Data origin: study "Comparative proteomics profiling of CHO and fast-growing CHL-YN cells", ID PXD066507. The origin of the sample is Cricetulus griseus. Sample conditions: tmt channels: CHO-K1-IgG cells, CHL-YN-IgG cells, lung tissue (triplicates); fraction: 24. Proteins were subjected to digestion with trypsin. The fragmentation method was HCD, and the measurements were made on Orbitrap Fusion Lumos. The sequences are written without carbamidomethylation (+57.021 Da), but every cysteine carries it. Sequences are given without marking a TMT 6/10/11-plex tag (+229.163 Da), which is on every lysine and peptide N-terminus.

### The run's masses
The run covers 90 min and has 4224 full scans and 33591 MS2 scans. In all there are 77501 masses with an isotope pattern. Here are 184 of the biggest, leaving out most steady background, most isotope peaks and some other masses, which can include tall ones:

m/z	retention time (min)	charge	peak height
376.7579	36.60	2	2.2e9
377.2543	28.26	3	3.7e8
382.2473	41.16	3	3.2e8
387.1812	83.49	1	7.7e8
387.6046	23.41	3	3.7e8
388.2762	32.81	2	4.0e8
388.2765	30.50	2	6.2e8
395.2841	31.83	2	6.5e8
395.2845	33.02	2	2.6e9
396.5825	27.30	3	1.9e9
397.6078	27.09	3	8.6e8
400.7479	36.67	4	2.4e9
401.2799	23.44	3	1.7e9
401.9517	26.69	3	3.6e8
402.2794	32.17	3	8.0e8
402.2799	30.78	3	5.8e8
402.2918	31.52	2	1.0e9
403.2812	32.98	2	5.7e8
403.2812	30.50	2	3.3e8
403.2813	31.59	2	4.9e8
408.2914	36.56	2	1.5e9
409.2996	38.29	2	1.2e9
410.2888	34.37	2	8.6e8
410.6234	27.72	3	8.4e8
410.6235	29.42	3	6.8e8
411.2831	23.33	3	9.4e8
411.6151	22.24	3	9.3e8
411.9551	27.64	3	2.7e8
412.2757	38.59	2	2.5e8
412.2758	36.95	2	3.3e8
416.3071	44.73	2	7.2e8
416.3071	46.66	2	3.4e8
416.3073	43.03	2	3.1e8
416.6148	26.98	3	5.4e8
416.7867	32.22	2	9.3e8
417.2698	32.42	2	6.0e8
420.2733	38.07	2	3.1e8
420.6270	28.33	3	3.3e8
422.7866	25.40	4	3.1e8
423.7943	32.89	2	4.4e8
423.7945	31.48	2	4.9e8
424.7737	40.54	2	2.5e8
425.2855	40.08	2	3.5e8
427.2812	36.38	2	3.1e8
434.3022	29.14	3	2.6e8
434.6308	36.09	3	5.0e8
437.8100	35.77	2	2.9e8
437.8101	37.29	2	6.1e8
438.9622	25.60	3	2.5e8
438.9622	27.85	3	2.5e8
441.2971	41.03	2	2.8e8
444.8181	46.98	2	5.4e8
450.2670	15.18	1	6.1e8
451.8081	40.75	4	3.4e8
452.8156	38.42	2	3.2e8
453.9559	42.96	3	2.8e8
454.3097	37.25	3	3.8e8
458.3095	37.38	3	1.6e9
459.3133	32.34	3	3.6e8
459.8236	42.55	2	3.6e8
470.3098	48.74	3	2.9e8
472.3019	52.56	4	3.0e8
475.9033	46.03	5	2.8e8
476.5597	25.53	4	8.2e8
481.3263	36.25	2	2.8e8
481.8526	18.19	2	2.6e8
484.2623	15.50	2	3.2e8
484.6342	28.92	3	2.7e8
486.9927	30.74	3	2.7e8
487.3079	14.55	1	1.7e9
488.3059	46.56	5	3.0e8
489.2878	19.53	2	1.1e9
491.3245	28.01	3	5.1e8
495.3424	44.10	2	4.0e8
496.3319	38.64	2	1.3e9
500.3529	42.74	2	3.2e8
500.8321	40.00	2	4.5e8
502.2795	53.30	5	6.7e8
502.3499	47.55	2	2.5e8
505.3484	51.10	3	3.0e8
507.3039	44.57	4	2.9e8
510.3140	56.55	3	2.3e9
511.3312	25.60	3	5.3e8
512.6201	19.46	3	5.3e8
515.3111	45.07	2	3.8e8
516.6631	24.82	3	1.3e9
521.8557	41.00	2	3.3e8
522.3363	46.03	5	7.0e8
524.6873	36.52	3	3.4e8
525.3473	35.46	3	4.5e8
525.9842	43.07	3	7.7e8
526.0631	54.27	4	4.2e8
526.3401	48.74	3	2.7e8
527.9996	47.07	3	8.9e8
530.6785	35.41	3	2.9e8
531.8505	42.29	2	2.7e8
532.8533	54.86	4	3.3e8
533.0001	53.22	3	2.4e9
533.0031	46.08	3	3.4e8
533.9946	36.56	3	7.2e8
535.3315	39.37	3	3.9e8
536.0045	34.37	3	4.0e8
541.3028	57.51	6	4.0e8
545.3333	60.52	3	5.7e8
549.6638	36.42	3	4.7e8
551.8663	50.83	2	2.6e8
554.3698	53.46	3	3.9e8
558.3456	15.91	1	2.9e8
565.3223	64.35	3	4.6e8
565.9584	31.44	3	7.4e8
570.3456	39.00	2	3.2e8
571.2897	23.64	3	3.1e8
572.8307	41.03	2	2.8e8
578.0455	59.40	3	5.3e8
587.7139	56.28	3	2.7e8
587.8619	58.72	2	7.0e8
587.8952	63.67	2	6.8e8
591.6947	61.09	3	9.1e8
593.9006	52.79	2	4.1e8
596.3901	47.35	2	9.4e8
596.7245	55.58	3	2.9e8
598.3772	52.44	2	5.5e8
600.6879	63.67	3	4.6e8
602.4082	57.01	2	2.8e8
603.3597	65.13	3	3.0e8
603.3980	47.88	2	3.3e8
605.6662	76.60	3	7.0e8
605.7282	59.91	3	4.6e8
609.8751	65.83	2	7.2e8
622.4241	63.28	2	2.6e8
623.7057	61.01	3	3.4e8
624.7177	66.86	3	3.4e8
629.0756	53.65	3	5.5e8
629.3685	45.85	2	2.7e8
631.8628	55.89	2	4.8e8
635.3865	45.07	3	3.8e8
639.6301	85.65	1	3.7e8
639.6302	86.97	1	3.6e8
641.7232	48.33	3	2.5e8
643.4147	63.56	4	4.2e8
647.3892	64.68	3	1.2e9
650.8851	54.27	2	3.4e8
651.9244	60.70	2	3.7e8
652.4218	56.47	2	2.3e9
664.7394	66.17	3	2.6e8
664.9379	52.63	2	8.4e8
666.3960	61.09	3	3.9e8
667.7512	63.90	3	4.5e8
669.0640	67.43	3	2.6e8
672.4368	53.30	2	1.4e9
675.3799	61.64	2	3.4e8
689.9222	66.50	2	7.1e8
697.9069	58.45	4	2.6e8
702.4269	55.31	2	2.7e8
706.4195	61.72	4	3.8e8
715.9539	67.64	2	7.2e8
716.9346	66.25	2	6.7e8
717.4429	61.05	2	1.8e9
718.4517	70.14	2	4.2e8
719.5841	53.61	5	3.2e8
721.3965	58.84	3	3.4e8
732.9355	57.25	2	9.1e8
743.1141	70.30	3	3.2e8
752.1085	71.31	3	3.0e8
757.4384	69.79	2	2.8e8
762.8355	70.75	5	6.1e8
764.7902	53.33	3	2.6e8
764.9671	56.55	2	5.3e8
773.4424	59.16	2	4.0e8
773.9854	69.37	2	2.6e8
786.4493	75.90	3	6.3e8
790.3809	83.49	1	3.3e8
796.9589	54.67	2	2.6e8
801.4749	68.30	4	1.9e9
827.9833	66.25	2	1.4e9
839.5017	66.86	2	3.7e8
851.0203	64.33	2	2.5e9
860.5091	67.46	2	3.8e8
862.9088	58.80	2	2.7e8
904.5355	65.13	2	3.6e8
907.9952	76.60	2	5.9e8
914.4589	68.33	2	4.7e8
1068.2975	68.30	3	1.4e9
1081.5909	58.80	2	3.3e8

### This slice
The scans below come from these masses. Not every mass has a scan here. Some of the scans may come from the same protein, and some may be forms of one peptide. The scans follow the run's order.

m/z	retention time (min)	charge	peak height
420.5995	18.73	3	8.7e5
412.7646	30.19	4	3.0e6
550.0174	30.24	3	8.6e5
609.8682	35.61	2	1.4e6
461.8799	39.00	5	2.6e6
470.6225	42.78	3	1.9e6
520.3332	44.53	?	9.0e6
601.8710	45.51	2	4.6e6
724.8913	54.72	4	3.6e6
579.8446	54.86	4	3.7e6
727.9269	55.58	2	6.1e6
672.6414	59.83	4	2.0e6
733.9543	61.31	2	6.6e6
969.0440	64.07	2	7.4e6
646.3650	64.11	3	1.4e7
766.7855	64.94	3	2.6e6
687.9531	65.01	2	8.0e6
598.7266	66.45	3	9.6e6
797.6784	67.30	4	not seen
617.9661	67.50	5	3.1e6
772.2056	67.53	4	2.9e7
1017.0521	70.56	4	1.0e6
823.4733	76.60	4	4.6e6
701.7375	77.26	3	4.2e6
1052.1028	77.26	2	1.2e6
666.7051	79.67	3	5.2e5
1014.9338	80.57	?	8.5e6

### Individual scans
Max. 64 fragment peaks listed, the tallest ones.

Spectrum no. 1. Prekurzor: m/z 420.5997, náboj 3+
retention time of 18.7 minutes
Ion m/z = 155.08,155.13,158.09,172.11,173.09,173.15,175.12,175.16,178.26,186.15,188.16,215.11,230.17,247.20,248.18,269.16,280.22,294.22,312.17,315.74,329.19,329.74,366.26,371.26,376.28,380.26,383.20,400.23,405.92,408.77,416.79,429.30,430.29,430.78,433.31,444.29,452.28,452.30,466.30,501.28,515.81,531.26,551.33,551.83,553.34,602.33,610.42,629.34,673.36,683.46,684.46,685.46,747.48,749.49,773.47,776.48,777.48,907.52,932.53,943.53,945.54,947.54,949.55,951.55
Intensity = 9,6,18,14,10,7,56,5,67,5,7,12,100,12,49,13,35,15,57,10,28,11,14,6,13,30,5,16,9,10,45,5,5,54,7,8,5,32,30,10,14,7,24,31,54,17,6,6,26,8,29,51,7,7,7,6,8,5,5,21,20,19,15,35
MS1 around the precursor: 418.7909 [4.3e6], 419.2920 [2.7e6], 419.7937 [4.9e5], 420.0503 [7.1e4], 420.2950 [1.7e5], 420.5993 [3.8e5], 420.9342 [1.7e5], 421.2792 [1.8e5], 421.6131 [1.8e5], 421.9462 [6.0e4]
Sequences that fit:
#1 KATTAPGR [99%]
Protein: High mobility group protein HMG-I/HMG-Y (HMGA1, Q9QXP3)
Annotation: 175.12 [y1] | 329.19 [y3] | 400.23 [y4] | 501.28 [y5] | 602.33 [y6] | 673.36 [y7] | 294.22 [b1++] | 329.74 [b2++] | 380.26 [b3++] | 430.78 [b4++] | 466.30 [b5++] | 158.09 [y1-NH3] | 215.11 [y2-NH3] | 312.17 [y3-NH3] | 383.20 [y4-NH3] | 371.26 [b3-H2O++] | 230.17 [cleaved tag]

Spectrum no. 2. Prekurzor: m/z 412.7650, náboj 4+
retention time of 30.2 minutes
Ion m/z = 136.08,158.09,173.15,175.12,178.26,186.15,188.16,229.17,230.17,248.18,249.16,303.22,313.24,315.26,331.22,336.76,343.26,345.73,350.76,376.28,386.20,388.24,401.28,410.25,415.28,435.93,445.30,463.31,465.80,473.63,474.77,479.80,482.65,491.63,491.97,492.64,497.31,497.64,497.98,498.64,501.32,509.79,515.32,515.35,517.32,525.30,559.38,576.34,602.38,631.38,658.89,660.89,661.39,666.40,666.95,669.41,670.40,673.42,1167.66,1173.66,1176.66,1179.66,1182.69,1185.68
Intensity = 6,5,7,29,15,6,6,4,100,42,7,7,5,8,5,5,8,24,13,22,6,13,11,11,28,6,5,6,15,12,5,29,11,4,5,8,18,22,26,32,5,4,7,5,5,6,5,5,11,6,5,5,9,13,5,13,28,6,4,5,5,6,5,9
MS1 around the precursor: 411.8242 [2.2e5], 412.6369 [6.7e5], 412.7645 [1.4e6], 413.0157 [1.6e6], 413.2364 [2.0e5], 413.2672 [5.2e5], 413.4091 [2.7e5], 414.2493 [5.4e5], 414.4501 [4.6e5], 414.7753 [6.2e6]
Sequences that fit:
#1 LKEEASKR [99%]
Protein: Structural maintenance of chromosomes protein (Smc1a, G3H7U2)
Annotation: 175.12 [y1] | 345.73 [y4++] | 410.25 [y5++] | 474.77 [y6++] | 435.93 [y7+++] | 343.26 [b1] | 350.76 [b2++] | 415.28 [b3++] | 479.80 [b4++] | 515.32 [b5++] | 158.09 [y1-NH3] | 515.35 [y2-NH3] | 602.38 [y3-NH3] | 673.42 [y4-NH3] | 315.26 [a1] | 230.17 [cleaved tag]

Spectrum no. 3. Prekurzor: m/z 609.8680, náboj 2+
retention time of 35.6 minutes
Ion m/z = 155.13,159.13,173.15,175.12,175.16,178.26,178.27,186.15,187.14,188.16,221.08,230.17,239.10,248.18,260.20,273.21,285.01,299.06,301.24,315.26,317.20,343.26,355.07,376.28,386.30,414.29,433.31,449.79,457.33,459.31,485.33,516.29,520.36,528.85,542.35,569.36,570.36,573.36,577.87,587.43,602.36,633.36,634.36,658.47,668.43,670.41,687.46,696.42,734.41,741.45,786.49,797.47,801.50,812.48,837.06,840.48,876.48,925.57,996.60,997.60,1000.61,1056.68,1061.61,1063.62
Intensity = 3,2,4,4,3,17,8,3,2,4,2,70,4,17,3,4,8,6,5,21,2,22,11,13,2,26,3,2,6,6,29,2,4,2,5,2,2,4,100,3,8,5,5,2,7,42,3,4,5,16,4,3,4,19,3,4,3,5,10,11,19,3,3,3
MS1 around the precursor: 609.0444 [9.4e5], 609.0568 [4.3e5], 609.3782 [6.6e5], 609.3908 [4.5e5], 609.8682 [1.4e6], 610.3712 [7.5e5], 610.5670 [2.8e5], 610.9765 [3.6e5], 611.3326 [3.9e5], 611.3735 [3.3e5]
Sequences that fit:
#1 IAAPNM[Oxidation]K [99%]
Protein: Structural maintenance of chromosomes protein (Smc1a, G3H7U2)
Annotation: 376.28 [y1] | 734.41 [y4] | 876.48 [y6] | 343.26 [b1] | 414.29 [b2] | 485.33 [b3] | 696.42 [b5] | 459.31 [y2-CH4SO] | 573.36 [y3-CH4SO] | 670.41 [y4-CH4SO] | 741.45 [y5-CH4SO] | 812.48 [y6-CH4SO] | 315.26 [a1] | 386.30 [a2] | 457.33 [a3] | 668.43 [a5] | 577.87 [parent-CH4SO++] | 230.17 [cleaved tag]

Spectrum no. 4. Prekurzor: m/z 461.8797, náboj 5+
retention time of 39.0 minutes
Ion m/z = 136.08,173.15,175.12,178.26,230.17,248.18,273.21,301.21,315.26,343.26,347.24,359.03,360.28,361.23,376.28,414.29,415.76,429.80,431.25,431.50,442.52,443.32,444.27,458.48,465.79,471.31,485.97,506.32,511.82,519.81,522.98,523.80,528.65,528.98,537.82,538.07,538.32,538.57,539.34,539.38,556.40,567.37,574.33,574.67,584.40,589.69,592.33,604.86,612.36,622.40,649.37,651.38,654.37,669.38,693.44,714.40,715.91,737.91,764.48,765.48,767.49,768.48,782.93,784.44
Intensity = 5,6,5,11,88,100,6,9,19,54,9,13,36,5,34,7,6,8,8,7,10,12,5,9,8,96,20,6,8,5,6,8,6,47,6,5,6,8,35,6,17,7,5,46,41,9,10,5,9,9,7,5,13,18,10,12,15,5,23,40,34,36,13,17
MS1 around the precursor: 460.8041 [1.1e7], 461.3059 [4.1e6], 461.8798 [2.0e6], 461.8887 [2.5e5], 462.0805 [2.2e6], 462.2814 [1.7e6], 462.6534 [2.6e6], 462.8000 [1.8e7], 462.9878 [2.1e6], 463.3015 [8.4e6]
Sequences that fit: unidentified

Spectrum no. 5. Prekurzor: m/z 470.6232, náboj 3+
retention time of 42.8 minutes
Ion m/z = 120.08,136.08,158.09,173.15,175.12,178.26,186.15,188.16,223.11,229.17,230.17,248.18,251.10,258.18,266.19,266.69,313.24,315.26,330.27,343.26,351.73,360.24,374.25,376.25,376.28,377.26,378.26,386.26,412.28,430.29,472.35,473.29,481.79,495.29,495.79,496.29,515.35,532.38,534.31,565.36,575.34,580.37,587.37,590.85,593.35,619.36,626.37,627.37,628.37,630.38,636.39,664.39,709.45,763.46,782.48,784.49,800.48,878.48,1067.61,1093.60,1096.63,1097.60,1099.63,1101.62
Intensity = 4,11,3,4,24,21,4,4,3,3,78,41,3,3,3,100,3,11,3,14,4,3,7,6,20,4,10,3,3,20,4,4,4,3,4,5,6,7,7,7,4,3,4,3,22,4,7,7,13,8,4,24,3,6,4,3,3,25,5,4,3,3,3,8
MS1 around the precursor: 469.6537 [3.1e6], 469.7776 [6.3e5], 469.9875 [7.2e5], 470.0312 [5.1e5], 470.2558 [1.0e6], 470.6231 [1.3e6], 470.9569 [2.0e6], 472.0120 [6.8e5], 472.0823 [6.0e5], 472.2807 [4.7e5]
Sequences that fit:
#1 LSYAVDKR [99%]
Protein: ESF1 homolog isoform X3 (Esf1, A0A9J7JV48)
Annotation: 175.12 [y1] | 532.38 [y2] | 266.69 [y2++] | 1067.61 [y7] | 534.31 [y7++] | 343.26 [b1] | 430.29 [b2] | 593.35 [b3] | 664.39 [b4] | 763.46 [b5] | 878.48 [b6] | 158.09 [y1-NH3] | 515.35 [y2-NH3] | 258.18 [y2-NH3++] | 630.38 [y3-NH3] | 800.48 [y5-NH3] | 412.28 [b2-H2O] | 575.34 [b3-H2O] | 315.26 [a1] | 565.36 [a3] | 636.39 [a4] | 223.11 [int SY-CO] | 251.10 [int SY] | 473.29 [int DK] | 136.08 [imm(Y)] | 230.17 [cleaved tag]

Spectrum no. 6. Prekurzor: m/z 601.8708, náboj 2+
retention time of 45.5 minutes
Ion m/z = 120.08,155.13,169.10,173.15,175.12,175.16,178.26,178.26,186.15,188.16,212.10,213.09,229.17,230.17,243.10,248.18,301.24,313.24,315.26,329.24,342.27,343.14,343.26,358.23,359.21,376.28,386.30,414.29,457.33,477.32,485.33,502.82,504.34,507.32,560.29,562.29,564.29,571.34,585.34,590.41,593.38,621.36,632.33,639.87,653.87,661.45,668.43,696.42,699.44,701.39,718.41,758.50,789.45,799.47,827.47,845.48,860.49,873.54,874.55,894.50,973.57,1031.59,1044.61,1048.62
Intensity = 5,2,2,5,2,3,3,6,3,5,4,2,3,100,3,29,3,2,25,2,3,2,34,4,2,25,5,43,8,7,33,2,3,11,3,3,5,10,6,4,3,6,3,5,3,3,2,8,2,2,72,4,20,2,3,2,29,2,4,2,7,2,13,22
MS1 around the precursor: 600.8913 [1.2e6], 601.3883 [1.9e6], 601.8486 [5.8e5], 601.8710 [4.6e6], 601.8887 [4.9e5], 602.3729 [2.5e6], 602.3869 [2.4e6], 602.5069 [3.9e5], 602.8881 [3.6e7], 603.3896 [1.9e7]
Against scan 3, the neutral mass is about 15.99 Da lighter. Recurring here: scan 3's b1, b2, b3, b5 and y1. Moved by the same mass: scan 3's y4 to 718.41, y6 to 860.49.
Sequences that fit:
#1 IAAPNMK [99%]
Protein: Structural maintenance of chromosomes protein (Smc1a, G3H7U2)
Annotation: 376.28 [y1] | 507.32 [y2] | 621.36 [y3] | 718.41 [y4] | 789.45 [y5] | 860.49 [y6] | 343.26 [b1] | 414.29 [b2] | 485.33 [b3] | 696.42 [b5] | 827.47 [b6] | 701.39 [y4-NH3] | 315.26 [a1] | 386.30 [a2] | 457.33 [a3] | 668.43 [a5] | 799.47 [a6] | 169.10 [int AP] | 212.10 [int PN] | 343.14 [int PNM] | 230.17 [cleaved tag]

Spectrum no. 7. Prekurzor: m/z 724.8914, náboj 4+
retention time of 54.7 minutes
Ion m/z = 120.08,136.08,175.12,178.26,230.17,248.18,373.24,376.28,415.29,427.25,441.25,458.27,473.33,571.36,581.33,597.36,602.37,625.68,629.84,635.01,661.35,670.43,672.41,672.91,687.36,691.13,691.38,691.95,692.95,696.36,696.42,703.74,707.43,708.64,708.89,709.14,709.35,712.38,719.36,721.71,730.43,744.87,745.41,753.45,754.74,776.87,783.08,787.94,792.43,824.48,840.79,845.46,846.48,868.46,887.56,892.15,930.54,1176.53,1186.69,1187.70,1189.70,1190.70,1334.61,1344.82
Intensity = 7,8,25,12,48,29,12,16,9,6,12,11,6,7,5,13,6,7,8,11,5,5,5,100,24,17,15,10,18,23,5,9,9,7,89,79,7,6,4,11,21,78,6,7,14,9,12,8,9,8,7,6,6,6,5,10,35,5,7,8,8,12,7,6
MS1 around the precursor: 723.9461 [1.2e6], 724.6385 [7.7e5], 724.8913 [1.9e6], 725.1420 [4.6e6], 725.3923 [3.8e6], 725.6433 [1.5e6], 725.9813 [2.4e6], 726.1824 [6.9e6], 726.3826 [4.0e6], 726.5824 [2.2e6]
Sequences that fit:
#1 M[Oxidation]NLGVGAYRDDN[Deamidated]GKPYVLPSVR [99%]
Protein: Aspartate aminotransferase (A0A8C2MQQ8)
Annotation: 175.12 [y1] | 458.27 [y4] | 571.36 [y5] | 670.43 [y6] | 930.54 [y8] | 1344.82 [y10] | 672.91 [y10++] | 730.43 [y11++] | 787.94 [y12++] | 845.46 [y13++] | 840.79 [y21+++] | 661.35 [b4] | 719.36 [b11++] | 776.87 [b12++] | 441.25 [y4-NH3] | 427.25 [b2-CH4SO] | 597.36 [b4-CH4SO] | 696.42 [b5-CH4SO] | 753.45 [b6-CH4SO] | 824.48 [b7-CH4SO] | 708.89 [parent-CH4SO++++] | 136.08 [imm(Y)] | 230.17 [cleaved tag] | 709.14 [parent-CH4SO++++ isotope]

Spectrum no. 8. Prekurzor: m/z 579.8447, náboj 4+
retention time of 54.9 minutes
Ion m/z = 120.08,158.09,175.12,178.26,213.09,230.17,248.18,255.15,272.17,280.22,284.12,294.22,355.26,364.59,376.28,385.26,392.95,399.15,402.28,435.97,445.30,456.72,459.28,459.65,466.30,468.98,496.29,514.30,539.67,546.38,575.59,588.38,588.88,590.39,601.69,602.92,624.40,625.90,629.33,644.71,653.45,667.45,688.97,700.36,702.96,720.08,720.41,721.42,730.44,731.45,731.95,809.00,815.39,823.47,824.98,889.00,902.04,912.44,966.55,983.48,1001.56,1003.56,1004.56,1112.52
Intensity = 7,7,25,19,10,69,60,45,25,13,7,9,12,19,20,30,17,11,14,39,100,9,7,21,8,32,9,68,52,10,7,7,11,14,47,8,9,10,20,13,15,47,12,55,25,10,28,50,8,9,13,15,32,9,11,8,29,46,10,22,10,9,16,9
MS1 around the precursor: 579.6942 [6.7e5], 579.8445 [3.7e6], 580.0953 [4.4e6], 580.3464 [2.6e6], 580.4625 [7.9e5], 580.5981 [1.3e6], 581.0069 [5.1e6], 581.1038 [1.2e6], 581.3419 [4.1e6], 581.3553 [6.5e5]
Sequences that fit:
#1 KFKLEAPDADELPR [99%]
Protein: Aconitate hydratase, mitochondrial (Aco2, A0A8C2QP39)
Annotation: 175.12 [y1] | 272.17 [y2] | 385.26 [y3] | 514.30 [y4] | 629.33 [y5] | 700.36 [y6] | 815.39 [y7] | 912.44 [y8] | 456.72 [y8++] | 983.48 [y9] | 1112.52 [y10] | 294.22 [b1++] | 546.38 [b3++] | 364.59 [b3+++] | 602.92 [b4++] | 402.28 [b4+++] | 667.45 [b5++] | 445.30 [b5+++] | 702.96 [b6++] | 468.98 [b6+++] | 809.00 [b8++] | 539.67 [b8+++] | 902.04 [b10++] | 601.69 [b10+++] | 966.55 [b11++] | 644.71 [b11+++] | 158.09 [y1-NH3] | 255.15 [y2-NH3] | 496.29 [y4-H2O] | 575.59 [parent-NH3++++] | 213.09 [int PD] | 284.12 [int APD] | 399.15 [int PDAD] | 120.08 [imm(F)] | 230.17 [cleaved tag]

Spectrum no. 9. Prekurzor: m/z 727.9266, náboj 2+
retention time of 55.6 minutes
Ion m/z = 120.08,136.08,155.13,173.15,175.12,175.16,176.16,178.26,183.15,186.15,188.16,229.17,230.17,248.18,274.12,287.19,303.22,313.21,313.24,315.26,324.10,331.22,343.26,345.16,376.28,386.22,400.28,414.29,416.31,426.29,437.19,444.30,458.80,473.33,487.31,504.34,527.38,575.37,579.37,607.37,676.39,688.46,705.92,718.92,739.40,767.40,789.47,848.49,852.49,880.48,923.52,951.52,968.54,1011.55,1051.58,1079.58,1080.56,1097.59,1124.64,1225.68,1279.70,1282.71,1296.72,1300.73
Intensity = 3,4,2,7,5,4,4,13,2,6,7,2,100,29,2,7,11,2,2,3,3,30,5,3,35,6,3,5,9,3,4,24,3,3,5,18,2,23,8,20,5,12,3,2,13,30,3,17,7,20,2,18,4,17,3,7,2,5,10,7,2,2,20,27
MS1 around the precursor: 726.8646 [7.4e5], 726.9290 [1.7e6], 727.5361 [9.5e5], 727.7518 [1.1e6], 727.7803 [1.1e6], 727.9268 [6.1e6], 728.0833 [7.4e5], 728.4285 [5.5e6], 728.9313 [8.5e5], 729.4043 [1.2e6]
Sequences that fit:
#1 TLYCLAQK [99%]
Protein: Phenylalanine--tRNA ligase alpha subunit (Farsa, G3HCX7)
Annotation: 376.28 [y1] | 504.34 [y2] | 575.37 [y3] | 688.46 [y4] | 848.49 [y5] | 1011.55 [y6] | 1124.64 [y7] | 331.22 [b1] | 444.30 [b2] | 607.37 [b3] | 767.40 [b4] | 880.48 [b5] | 951.52 [b6] | 1079.58 [b7] | 487.31 [y2-NH3] | 426.29 [b2-H2O] | 303.22 [a1] | 416.31 [a2] | 579.37 [a3] | 739.40 [a4] | 852.49 [a5] | 923.52 [a6] | 1051.58 [a7] | 718.92 [parent-H2O++] | 274.12 [int CL] | 324.10 [int YC] | 345.16 [int CLA] | 437.19 [int LYC] | 136.08 [imm(Y)] | 230.17 [cleaved tag]

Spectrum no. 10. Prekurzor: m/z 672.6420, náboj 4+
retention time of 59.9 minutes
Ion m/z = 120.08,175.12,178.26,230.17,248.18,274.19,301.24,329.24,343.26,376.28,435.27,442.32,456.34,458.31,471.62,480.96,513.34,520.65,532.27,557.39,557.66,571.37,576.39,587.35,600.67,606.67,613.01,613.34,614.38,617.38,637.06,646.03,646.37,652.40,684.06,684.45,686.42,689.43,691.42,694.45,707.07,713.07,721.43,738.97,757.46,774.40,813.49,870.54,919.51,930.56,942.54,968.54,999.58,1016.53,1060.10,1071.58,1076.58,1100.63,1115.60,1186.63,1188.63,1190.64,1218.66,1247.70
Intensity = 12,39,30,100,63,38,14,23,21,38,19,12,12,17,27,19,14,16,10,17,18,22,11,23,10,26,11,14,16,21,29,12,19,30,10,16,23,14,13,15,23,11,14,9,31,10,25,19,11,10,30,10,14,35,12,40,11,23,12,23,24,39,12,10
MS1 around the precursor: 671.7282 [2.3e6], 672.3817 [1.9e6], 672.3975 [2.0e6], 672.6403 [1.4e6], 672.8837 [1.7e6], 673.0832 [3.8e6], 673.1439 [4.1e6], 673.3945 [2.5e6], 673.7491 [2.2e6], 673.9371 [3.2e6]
Sequences that fit:
#1 LLTHHKDHFTELAVEAVLR [99%]
Protein: T-complex protein 1 subunit beta (Cct2, G3HZ42)
Annotation: 175.12 [y1] | 458.31 [y4] | 587.35 [y5] | 686.42 [y6] | 757.46 [y7] | 870.54 [y8] | 999.58 [y9] | 1100.63 [y10] | 1247.70 [y11] | 343.26 [b1] | 456.34 [b2] | 557.39 [b3] | 694.45 [b4] | 652.40 [b7++] | 435.27 [b7+++] | 480.96 [b8+++] | 606.67 [b11+++] | 813.49 [b5-H2O] | 120.08 [imm(F)] | 230.17 [cleaved tag]

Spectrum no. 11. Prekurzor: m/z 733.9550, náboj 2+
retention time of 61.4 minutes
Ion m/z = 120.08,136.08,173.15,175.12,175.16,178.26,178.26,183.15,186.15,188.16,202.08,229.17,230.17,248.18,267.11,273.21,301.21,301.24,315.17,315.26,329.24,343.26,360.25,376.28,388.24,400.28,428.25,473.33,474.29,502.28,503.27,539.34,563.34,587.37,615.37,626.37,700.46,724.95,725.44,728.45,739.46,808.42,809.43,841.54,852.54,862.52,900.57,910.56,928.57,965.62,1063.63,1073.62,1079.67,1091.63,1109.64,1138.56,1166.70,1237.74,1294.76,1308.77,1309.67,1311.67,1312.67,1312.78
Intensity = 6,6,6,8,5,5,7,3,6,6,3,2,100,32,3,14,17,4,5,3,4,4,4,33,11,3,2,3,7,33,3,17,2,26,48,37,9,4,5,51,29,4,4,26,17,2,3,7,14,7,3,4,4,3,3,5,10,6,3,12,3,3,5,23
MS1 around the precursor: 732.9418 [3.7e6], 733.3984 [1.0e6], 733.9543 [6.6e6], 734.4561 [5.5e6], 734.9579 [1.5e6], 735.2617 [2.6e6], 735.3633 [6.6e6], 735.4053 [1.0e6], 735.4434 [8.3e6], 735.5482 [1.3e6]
Sequences that fit:
#1 ASNLLLSYK [99%]
Protein: Serine/threonine-protein kinase VRK1 (Vrk1, A0A8C2M2U9)
Annotation: 376.28 [y1] | 539.34 [y2] | 626.37 [y3] | 739.46 [y4] | 852.54 [y5] | 965.62 [y6] | 1079.67 [y7] | 1166.70 [y8] | 301.21 [b1] | 388.24 [b2] | 502.28 [b3] | 615.37 [b4] | 728.45 [b5] | 841.54 [b6] | 928.57 [b7] | 1091.63 [b8] | 910.56 [b7-H2O] | 1073.62 [b8-H2O] | 273.21 [a1] | 360.25 [a2] | 474.29 [a3] | 587.37 [a4] | 700.46 [a5] | 900.57 [a7] | 1063.63 [a8] | 724.95 [parent-H2O++] | 725.44 [parent-NH3++] | 202.08 [int SN] | 315.17 [int SNL] | 428.25 [int SNLL] | 136.08 [imm(Y)] | 230.17 [cleaved tag]

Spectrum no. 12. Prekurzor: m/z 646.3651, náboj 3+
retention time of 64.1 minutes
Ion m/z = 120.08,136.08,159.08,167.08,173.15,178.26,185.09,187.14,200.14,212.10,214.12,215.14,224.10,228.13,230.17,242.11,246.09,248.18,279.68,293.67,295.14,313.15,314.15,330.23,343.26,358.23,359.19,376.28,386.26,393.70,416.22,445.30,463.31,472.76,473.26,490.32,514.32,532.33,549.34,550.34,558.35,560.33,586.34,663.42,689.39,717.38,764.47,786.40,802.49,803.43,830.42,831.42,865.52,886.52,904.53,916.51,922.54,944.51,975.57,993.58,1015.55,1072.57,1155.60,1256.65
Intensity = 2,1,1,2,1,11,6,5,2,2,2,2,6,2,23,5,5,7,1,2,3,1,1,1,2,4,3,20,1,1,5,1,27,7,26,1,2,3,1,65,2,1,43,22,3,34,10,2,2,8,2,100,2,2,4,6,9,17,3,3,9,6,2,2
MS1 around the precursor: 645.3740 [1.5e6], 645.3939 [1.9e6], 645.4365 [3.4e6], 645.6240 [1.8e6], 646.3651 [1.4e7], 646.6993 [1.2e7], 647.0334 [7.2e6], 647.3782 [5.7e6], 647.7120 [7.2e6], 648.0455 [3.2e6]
Sequences that fit:
#1 QDLMNIAGTTLSSK [99%]
Protein: T-complex protein 1 subunit beta (Cct2, G3HZ42)
Annotation: 376.28 [y1] | 463.31 [y2] | 550.34 [y3] | 663.42 [y4] | 764.47 [y5] | 865.52 [y6] | 922.54 [y7] | 993.58 [y8] | 358.23 [b1] | 473.26 [b2] | 586.34 [b3] | 717.38 [b4] | 831.42 [b5] | 944.51 [b6] | 1015.55 [b7] | 1072.57 [b8] | 445.30 [y2-H2O] | 532.33 [y3-H2O] | 904.53 [y7-H2O] | 975.57 [y8-H2O] | 1155.60 [b9-H2O] | 1256.65 [b10-H2O] | 330.23 [a1] | 558.35 [a3] | 689.39 [a4] | 803.43 [a5] | 916.51 [a6] | 159.08 [int GT] | 187.14 [int TL-CO] | 200.14 [int NI-CO] | 215.14 [int TL] | 228.13 [int NI] | 246.09 [int MN] | 230.17 [cleaved tag]

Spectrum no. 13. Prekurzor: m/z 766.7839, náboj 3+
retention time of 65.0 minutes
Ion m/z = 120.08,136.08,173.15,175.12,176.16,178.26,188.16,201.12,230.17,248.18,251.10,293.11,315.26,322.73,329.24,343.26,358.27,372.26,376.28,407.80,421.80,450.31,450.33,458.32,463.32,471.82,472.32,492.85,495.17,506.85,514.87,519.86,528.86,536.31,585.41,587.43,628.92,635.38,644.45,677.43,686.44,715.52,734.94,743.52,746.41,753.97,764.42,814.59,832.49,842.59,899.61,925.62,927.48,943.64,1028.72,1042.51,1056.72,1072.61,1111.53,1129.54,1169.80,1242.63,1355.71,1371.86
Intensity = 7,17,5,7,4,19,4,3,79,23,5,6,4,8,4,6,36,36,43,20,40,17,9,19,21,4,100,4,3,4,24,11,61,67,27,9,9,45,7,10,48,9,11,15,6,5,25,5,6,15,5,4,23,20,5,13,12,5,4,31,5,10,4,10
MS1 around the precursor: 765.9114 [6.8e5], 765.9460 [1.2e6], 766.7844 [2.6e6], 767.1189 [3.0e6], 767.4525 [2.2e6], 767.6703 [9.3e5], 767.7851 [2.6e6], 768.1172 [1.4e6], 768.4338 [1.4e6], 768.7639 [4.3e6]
Sequences that fit:
#1 KGVVTLLSDYEVCK [99%]
Protein: Ribosome assembly factor mrt4 (Mrto4, A0A8C2QDM1)
Annotation: 376.28 [y1] | 536.31 [y2] | 635.38 [y3] | 764.42 [y4] | 927.48 [y5] | 1042.51 [y6] | 1129.54 [y7] | 1242.63 [y8] | 1355.71 [y9] | 587.43 [b1] | 644.45 [b2] | 322.73 [b2++] | 743.52 [b3] | 372.26 [b3++] | 842.59 [b4] | 421.80 [b4++] | 943.64 [b5] | 472.32 [b5++] | 1056.72 [b6] | 528.86 [b6++] | 1169.80 [b7] | 585.41 [b7++] | 628.92 [b8++] | 1371.86 [b9] | 686.44 [b9++] | 832.49 [b11++] | 358.27 [y1-H2O] | 746.41 [y4-H2O] | 1111.53 [y7-H2O] | 925.62 [b5-H2O] | 463.32 [b5-H2O++] | 519.86 [b6-H2O++] | 677.43 [b9-H2O++] | 715.52 [a3] | 814.59 [a4] | 1028.72 [a6] | 201.12 [int VT] | 293.11 [int YE] | 495.17 [int SDYE] | 136.08 [imm(Y)] | 230.17 [cleaved tag]

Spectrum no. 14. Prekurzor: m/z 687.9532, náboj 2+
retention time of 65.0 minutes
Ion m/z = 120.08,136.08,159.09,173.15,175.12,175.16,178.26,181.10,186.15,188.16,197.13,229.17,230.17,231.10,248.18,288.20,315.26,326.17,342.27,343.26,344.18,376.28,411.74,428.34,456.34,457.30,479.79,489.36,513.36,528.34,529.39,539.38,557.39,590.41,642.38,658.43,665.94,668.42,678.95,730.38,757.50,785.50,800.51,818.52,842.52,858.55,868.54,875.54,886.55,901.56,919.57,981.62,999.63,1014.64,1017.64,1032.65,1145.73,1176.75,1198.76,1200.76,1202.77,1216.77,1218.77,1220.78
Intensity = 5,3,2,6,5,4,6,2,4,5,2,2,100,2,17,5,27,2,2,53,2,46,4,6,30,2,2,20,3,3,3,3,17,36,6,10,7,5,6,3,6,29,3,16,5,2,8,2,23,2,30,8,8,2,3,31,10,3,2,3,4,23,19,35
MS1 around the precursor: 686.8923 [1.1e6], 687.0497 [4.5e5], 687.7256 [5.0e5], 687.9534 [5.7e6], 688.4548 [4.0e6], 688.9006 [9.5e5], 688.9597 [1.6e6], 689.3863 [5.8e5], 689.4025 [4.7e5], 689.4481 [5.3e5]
Sequences that fit:
#1 LLTEVTLK [99%]
Protein: Phenylalanine--tRNA ligase alpha subunit (Farsa, G3HCX7)
Annotation: 376.28 [y1] | 489.36 [y2] | 590.41 [y3] | 818.52 [y5] | 919.57 [y6] | 1032.65 [y7] | 343.26 [b1] | 456.34 [b2] | 557.39 [b3] | 785.50 [b5] | 886.55 [b6] | 999.63 [b7] | 800.51 [y5-H2O] | 901.56 [y6-H2O] | 1014.64 [y7-H2O] | 539.38 [b3-H2O] | 668.42 [b4-H2O] | 868.54 [b6-H2O] | 981.62 [b7-H2O] | 315.26 [a1] | 428.34 [a2] | 529.39 [a3] | 757.50 [a5] | 858.55 [a6] | 678.95 [parent-H2O++] | 231.10 [int TE] | 326.17 [int LTE-H2O] | 344.18 [int LTE] | 230.17 [cleaved tag]

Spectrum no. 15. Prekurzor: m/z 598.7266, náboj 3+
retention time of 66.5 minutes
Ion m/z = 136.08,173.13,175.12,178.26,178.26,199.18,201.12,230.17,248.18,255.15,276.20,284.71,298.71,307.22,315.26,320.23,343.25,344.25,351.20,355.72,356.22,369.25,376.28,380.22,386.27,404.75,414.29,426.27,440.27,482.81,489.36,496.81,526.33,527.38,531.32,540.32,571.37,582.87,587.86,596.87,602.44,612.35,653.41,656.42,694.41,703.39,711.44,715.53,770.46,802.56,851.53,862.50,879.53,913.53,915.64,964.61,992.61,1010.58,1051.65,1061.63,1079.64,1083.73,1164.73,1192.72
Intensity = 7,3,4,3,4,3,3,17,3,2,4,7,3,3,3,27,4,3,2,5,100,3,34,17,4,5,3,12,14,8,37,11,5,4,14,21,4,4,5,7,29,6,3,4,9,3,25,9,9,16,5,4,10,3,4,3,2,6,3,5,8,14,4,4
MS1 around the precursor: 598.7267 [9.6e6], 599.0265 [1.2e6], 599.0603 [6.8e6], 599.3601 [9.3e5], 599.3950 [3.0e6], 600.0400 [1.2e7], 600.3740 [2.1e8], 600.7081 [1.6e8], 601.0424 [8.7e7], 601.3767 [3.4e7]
Sequences that fit:
#1 RPIDPALSLLIK [99%]
Protein: ESF1 homolog isoform X3 (Esf1, A0A9J7JV48)
Annotation: 376.28 [y1] | 489.36 [y2] | 602.44 [y3] | 715.53 [y4] | 802.56 [y5] | 915.64 [y6] | 1083.73 [y8] | 386.27 [b1] | 298.71 [b3++] | 711.44 [b4] | 356.22 [b4++] | 404.75 [b5++] | 879.53 [b6] | 440.27 [b6++] | 992.61 [b7] | 496.81 [b7++] | 1079.64 [b8] | 540.32 [b8++] | 1192.72 [b9] | 596.87 [b9++] | 653.41 [b10++] | 694.41 [b4-NH3] | 862.50 [b6-NH3] | 1061.63 [b8-H2O] | 531.32 [b8-H2O++] | 587.86 [b9-H2O++] | 851.53 [a6] | 964.61 [a7] | 1051.65 [a8] | 1164.73 [a9] | 173.13 [int LS-CO] | 201.12 [int LS] | 230.17 [cleaved tag]

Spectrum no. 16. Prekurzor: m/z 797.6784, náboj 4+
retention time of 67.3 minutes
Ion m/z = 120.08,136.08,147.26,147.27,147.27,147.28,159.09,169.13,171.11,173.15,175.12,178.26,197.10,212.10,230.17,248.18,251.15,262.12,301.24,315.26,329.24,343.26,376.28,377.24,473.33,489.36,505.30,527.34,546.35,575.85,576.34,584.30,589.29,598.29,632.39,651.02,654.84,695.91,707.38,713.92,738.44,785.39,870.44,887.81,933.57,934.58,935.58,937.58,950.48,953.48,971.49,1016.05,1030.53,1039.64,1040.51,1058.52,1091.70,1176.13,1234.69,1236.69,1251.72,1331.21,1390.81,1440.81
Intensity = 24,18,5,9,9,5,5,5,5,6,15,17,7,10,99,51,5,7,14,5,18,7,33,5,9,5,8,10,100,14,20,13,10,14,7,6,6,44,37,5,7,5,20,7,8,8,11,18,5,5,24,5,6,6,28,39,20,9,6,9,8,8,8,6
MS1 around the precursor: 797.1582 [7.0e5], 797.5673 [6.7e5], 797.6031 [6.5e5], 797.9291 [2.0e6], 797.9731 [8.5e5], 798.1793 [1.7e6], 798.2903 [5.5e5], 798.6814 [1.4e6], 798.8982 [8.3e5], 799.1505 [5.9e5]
Sequences that fit:
#1 FQAMYTSHLFNLDPSDPNFKK [99%]
Protein: ESF1 homolog isoform X3 (Esf1, A0A9J7JV48)
Annotation: 376.28 [y1] | 1091.70 [y5] | 546.35 [y5++] | 1390.81 [y8] | 695.91 [y8++] | 377.24 [b1] | 505.30 [b2] | 576.34 [b3] | 707.38 [b4] | 870.44 [b5] | 971.49 [b6] | 1058.52 [b7] | 598.29 [b8++] | 654.84 [b9++] | 785.39 [b11++] | 953.48 [b6-H2O] | 1040.51 [b7-H2O] | 589.29 [b8-H2O++] | 1030.53 [a7] | 212.10 [int PN] | 251.15 [int HL] | 262.12 [int FN] | 120.08 [imm(F)] | 136.08 [imm(Y)] | 230.17 [cleaved tag]

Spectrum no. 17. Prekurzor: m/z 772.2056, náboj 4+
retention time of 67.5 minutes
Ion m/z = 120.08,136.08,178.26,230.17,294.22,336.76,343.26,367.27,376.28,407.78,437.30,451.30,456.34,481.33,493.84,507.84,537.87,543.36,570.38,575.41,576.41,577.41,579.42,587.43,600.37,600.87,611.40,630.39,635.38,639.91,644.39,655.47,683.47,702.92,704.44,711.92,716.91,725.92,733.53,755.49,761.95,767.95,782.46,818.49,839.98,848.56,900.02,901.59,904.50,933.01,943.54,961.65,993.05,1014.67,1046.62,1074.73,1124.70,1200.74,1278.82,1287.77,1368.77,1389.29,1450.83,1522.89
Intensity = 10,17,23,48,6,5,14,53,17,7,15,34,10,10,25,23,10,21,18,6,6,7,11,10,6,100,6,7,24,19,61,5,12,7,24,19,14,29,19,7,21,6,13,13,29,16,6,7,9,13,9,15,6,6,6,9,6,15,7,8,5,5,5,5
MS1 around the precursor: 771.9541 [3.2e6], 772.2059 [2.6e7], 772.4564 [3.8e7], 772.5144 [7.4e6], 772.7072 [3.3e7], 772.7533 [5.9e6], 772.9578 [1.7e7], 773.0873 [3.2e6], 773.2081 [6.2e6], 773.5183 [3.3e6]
Sequences that fit:
#1 KLGGSLADSYLDEGFLLDKK [99%]
Protein: T-complex protein 1 subunit beta (Cct2, G3HZ42)
Annotation: 376.28 [y1] | 733.53 [y2] | 367.27 [y2++] | 848.56 [y3] | 961.65 [y4] | 481.33 [y4++] | 1074.73 [y5] | 537.87 [y5++] | 611.40 [y6++] | 1278.82 [y7] | 639.91 [y7++] | 704.44 [y8++] | 1522.89 [y9] | 761.95 [y9++] | 818.49 [y10++] | 900.02 [y11++] | 943.54 [y12++] | 587.43 [b1] | 294.22 [b1++] | 407.78 [b4++] | 901.59 [b5] | 451.30 [b5++] | 1014.67 [b6] | 507.84 [b6++] | 543.36 [b7++] | 1200.74 [b8] | 600.87 [b8++] | 1287.77 [b9] | 644.39 [b9++] | 1450.83 [b10] | 725.92 [b10++] | 782.46 [b11++] | 839.98 [b12++] | 904.50 [b13++] | 933.01 [b14++] | 635.38 [b9-H2O++] | 716.91 [b10-H2O++] | 767.95 [parent-NH3++++] | 120.08 [imm(F)] | 136.08 [imm(Y)] | 230.17 [cleaved tag]

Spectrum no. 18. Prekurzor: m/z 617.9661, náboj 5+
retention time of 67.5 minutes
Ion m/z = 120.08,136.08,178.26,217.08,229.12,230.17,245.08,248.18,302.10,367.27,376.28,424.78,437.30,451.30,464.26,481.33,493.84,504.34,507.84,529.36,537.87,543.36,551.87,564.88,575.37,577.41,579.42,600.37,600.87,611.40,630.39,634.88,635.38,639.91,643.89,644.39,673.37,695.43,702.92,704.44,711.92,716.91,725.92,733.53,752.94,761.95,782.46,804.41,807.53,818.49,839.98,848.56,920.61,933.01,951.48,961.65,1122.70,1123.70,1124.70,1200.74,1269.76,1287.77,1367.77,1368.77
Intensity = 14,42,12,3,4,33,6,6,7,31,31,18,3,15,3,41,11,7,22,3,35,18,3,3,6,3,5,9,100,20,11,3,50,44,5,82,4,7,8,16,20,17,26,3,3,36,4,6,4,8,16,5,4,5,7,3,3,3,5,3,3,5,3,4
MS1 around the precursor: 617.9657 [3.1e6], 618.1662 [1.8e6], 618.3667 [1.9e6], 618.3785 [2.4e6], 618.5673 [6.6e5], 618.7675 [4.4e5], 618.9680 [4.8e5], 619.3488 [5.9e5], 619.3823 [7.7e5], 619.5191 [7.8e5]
The same neutral mass as scan 17, in a different charge state and at about the same time. Shared peaks include that scan's y4, y4++, y5++, y6++, y7++, y8++, y9++ and y10++.
Sequences that fit:
#1 KLGGSLADSYLDEGFLLDKK [99%]
Protein: T-complex protein 1 subunit beta (Cct2, G3HZ42)
Annotation: 376.28 [y1] | 733.53 [y2] | 367.27 [y2++] | 848.56 [y3] | 424.78 [y3++] | 961.65 [y4] | 481.33 [y4++] | 537.87 [y5++] | 611.40 [y6++] | 639.91 [y7++] | 704.44 [y8++] | 761.95 [y9++] | 818.49 [y10++] | 451.30 [b5++] | 507.84 [b6++] | 543.36 [b7++] | 1200.74 [b8] | 600.87 [b8++] | 1287.77 [b9] | 644.39 [b9++] | 725.92 [b10++] | 782.46 [b11++] | 839.98 [b12++] | 933.01 [b14++] | 529.36 [y5-NH3++] | 695.43 [y8-H2O++] | 752.94 [y9-H2O++] | 1269.76 [b9-H2O] | 635.38 [b9-H2O++] | 716.91 [b10-H2O++] | 217.08 [int DE-CO] | 229.12 [int LD] | 245.08 [int DE] | 302.10 [int DEG] | 120.08 [imm(F)] | 136.08 [imm(Y)] | 230.17 [cleaved tag]

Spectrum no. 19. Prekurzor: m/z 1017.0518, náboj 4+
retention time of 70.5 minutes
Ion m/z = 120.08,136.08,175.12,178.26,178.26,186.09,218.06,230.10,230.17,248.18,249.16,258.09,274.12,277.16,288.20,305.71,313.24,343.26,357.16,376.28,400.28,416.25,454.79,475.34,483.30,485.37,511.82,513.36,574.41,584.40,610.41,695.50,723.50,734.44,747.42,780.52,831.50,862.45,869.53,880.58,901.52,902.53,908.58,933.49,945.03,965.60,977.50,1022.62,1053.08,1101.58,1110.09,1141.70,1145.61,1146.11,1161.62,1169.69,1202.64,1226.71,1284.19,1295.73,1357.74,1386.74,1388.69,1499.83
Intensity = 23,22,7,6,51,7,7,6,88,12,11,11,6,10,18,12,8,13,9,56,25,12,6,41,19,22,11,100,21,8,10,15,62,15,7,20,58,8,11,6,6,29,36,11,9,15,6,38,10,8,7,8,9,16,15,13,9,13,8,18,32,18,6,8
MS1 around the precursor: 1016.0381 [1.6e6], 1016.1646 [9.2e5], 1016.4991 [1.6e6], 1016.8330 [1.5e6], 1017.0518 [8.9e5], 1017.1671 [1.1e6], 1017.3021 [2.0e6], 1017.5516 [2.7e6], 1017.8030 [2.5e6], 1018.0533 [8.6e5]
Sequences that fit:
#1 LGLPIGQGGFGCIYLADTNSSKPVGSDAPCVVK [99%]
Protein: Serine/threonine-protein kinase VRK1 (Vrk1, A0A8C2M2U9)
Annotation: 376.28 [y1] | 475.34 [y2] | 574.41 [y3] | 734.44 [y4] | 831.50 [y5] | 416.25 [y5++] | 902.53 [y6] | 1161.62 [y9] | 1357.74 [y11] | 901.52 [y13++] | 945.03 [y14++] | 1110.09 [y17++] | 1145.61 [y18++] | 343.26 [b1] | 400.28 [b2] | 513.36 [b3] | 610.41 [b4] | 723.50 [b5] | 780.52 [b6] | 908.58 [b7] | 965.60 [b8] | 1022.62 [b9] | 1169.69 [b10] | 1226.71 [b11] | 1386.74 [b12] | 1499.83 [b13] | 1101.58 [y17-NH3++] | 485.37 [a3] | 695.50 [a5] | 880.58 [a7] | 1141.70 [a10] | 186.09 [int GQ] | 218.06 [int GC] | 230.10 [int PC-CO] | 249.16 [int IY-CO] | 258.09 [int PC] | 274.12 [int CI] | 277.16 [int IY] | 357.16 [int PCV] | 120.08 [imm(F)] | 136.08 [imm(Y)] | 230.17 [cleaved tag] | 1146.11 [y18++ isotope]

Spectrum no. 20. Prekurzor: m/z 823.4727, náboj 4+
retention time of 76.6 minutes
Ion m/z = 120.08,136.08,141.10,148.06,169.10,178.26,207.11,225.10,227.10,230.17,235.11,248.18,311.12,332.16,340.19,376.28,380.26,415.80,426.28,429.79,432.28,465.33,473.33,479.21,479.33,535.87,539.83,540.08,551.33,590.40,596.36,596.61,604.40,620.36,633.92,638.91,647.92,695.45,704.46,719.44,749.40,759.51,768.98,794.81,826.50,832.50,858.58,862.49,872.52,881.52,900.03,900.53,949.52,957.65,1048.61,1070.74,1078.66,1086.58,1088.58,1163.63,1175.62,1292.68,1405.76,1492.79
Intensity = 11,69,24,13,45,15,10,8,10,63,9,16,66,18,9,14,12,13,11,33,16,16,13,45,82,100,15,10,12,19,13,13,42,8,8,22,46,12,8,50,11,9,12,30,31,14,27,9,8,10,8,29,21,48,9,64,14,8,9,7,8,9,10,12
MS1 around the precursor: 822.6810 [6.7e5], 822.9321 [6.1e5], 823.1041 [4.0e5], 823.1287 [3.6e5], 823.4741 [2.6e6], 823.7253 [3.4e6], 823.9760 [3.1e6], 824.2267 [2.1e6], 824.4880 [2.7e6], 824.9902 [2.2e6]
Sequences that fit:
#1 KATVVLHSLEDFKPELFGLPAYE [99%]
Protein: Pseudouridine-5'-phosphatase (Pudp, G3HJM4)
Annotation: 148.06 [y1] | 311.12 [y2] | 479.21 [y4] | 759.51 [b3] | 380.26 [b3++] | 858.58 [b4] | 429.79 [b4++] | 957.65 [b5] | 479.33 [b5++] | 1070.74 [b6] | 535.87 [b6++] | 604.40 [b7++] | 647.92 [b8++] | 432.28 [b8+++] | 704.46 [b9++] | 768.98 [b10++] | 826.50 [b11++] | 551.33 [b11+++] | 900.03 [b12++] | 1078.66 [b13++] | 719.44 [b13+++] | 794.81 [b15+++] | 832.50 [b16+++] | 881.52 [b17+++] | 900.53 [b18+++] | 1048.61 [b22+++] | 638.91 [b8-H2O++] | 695.45 [b9-H2O++] | 141.10 [int PA-CO] | 169.10 [int PA] | 207.11 [int AY-CO] | 225.10 [int HS] | 227.10 [int PE] | 235.11 [int AY] | 332.16 [int PAY] | 340.19 [int PEL] | 620.36 [int DFK] | 749.40 [int EDFK] | 120.08 [imm(F)] | 136.08 [imm(Y)] | 230.17 [cleaved tag]

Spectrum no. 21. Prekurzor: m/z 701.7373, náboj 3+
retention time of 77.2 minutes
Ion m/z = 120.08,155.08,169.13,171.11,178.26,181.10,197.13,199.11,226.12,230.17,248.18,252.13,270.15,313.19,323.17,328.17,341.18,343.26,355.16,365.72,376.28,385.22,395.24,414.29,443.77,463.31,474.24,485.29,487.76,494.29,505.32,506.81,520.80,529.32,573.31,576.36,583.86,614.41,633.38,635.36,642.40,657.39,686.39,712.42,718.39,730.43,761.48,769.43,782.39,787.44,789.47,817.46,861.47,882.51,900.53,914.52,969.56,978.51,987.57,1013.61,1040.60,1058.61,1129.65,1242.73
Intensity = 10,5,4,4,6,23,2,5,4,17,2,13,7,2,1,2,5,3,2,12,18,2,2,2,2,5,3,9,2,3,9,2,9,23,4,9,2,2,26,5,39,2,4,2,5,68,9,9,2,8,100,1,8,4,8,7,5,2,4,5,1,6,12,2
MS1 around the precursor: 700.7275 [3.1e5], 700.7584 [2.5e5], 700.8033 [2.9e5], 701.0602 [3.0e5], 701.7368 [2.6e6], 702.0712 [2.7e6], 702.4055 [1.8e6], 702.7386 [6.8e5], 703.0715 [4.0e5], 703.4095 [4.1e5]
Sequences that fit:
#1 LADLFPTAALMPGAEK [99%]
Protein: Pseudouridine-5'-phosphatase (Pudp, G3HJM4)
Annotation: 376.28 [y1] | 505.32 [y2] | 576.36 [y3] | 633.38 [y4] | 730.43 [y5] | 365.72 [y5++] | 861.47 [y6] | 343.26 [b1] | 414.29 [b2] | 529.32 [b3] | 642.40 [b4] | 789.47 [b5] | 987.57 [b7] | 1058.61 [b8] | 1129.65 [b9] | 1242.73 [b10] | 712.42 [y5-H2O] | 969.56 [b7-H2O] | 1040.60 [b8-H2O] | 614.41 [a4] | 761.48 [a5] | 155.08 [int PG] | 171.11 [int PT-CO] | 181.10 [int PT-H2O] | 199.11 [int PT] | 226.12 [int PGA] | 252.13 [int PTA-H2O] | 270.15 [int PTA] | 341.18 [int PTAA] | 355.16 [int PGAE] | 120.08 [imm(F)] | 230.17 [cleaved tag]

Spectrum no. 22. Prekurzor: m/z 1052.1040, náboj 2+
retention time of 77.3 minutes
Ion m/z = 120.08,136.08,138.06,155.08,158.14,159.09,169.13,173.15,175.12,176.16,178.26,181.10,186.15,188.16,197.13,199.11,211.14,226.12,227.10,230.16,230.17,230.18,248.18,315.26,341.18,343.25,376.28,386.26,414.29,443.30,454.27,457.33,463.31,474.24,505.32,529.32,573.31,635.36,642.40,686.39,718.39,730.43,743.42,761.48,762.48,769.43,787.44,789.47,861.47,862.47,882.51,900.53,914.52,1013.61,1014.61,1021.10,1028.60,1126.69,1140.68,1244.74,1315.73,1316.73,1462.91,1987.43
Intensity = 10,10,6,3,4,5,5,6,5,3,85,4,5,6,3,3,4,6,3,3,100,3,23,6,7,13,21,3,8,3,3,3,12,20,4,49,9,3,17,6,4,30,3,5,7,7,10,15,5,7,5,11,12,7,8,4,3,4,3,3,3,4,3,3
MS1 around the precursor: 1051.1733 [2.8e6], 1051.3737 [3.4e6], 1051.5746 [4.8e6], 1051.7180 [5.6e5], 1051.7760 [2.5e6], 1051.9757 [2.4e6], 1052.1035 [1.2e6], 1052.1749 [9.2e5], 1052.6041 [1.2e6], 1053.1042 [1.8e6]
The same neutral mass as scan 21, at another charge and at about the same time. The peaks in common include that scan's b2, b3, b4, b5, y1, y2, y5 and y6.
Sequences that fit:
#1 LADLFPTAALMPGAEK [99%]
Protein: Pseudouridine-5'-phosphatase (Pudp, G3HJM4)
Annotation: 376.28 [y1] | 505.32 [y2] | 730.43 [y5] | 861.47 [y6] | 343.25 [b1] | 414.29 [b2] | 529.32 [b3] | 642.40 [b4] | 789.47 [b5] | 315.26 [a1] | 761.48 [a5] | 226.12 [int PGA] | 341.18 [int PTAA] | 454.27 [int PTAAL] | 120.08 [imm(F)] | 230.17 [cleaved tag]

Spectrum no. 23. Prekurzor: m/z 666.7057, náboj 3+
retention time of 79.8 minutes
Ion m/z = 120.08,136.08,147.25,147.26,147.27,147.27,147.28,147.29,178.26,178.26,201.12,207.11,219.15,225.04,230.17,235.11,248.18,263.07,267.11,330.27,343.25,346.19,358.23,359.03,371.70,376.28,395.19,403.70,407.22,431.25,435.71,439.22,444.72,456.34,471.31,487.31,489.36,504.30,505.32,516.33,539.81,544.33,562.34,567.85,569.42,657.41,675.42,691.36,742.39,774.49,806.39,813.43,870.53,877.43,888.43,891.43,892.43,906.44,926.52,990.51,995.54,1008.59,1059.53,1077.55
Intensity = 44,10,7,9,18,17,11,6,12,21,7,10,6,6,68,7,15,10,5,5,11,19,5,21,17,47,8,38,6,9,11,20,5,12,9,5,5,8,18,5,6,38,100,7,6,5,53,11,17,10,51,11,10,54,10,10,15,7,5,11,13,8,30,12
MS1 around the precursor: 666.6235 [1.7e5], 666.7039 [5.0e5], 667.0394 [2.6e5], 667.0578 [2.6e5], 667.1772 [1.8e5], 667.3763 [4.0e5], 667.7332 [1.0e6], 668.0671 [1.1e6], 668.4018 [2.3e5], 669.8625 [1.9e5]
Sequences that fit:
#1 SNLM[Oxidation]DAISFVLGEK [99%]
Protein: Structural maintenance of chromosomes protein (Smc1a, G3H7U2)
Annotation: 376.28 [y1] | 505.32 [y2] | 562.34 [y3] | 675.42 [y4] | 774.49 [y5] | 1008.59 [y7] | 431.25 [b2] | 544.33 [b3] | 691.36 [b4] | 806.39 [b5] | 877.43 [b6] | 990.51 [b7] | 1077.55 [b8] | 487.31 [y2-H2O] | 657.41 [y4-H2O] | 742.39 [b5-CH4SO] | 813.43 [b6-CH4SO] | 926.52 [b7-CH4SO] | 1059.53 [b8-H2O] | 516.33 [a3] | 201.12 [int IS] | 207.11 [int SF-CO] | 235.11 [int SF] | 263.07 [int M[Oxidation]D] | 120.08 [imm(F)] | 230.17 [cleaved tag]

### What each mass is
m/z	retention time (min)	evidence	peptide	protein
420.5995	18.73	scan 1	KATTAPGR	HMGA1
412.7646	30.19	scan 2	LKEEASKR	Smc1a
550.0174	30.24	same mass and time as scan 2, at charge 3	LKEEASKR	Smc1a
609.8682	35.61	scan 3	IAAPNM[Oxidation]K	Smc1a
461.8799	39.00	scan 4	unlabelled	-
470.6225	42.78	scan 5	LSYAVDKR	Esf1
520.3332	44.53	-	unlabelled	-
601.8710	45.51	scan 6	IAAPNMK	Smc1a
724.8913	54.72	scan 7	M[Oxidation]NLGVGAYRDDN[Deamidated]GKPYVLPSVR	Aspartate aminotransferase (A0A8C2MQQ8)
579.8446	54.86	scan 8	KFKLEAPDADELPR	Aco2
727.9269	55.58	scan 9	TLYCLAQK	Farsa
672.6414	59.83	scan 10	LLTHHKDHFTELAVEAVLR	Cct2
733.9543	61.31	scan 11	ASNLLLSYK	Vrk1
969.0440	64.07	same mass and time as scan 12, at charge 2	QDLMNIAGTTLSSK	Cct2
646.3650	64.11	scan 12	QDLMNIAGTTLSSK	Cct2
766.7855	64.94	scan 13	KGVVTLLSDYEVCK	Mrto4
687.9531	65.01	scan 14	LLTEVTLK	Farsa
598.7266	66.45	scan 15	RPIDPALSLLIK	Esf1
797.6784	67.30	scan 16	FQAMYTSHLFNLDPSDPNFKK	Esf1
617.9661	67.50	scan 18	KLGGSLADSYLDEGFLLDKK	Cct2
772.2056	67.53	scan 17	KLGGSLADSYLDEGFLLDKK	Cct2
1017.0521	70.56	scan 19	LGLPIGQGGFGCIYLADTNSSKPVGSDAPCVVK	Vrk1
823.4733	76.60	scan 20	KATVVLHSLEDFKPELFGLPAYE	Pudp
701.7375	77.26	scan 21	LADLFPTAALMPGAEK	Pudp
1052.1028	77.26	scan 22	LADLFPTAALMPGAEK	Pudp
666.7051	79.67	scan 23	SNLM[Oxidation]DAISFVLGEK	Smc1a
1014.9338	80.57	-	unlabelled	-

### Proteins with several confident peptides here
- Scans 2, 3, 6 and 23: 3 peptides of Structural maintenance of chromosomes protein (Smc1a, G3H7U2). These scans cover residues 39-52, 378-385 and 1020-1026 of its 1233 residues.
- Scans 5, 15 and 16: 3 peptides of ESF1 homolog isoform X3 (Esf1, A0A9J7JV48). These scans cover residues 49-56, 745-765 and 805-816 of its 834 residues.
- Scans 9 and 14: 2 peptides of Phenylalanine--tRNA ligase alpha subunit (Farsa, G3HCX7). These scans cover residues 164-171 and 335-342 of its 508 residues.
- Scans 10, 12, 17 and 18: 3 peptides of T-complex protein 1 subunit beta (Cct2, G3HZ42). These scans cover residues 157-189 and 204-223 of its 535 residues.
- Scans 11 and 19: 2 peptides of Serine/threonine-protein kinase VRK1 (Vrk1, A0A8C2M2U9). These scans cover residues 39-71 and 180-188 of its 443 residues.
- Scans 20, 21 and 22: 2 peptides of Pseudouridine-5'-phosphatase (Pudp, G3HJM4). These scans cover residues 83-98 and 207-229 of its 229 residues.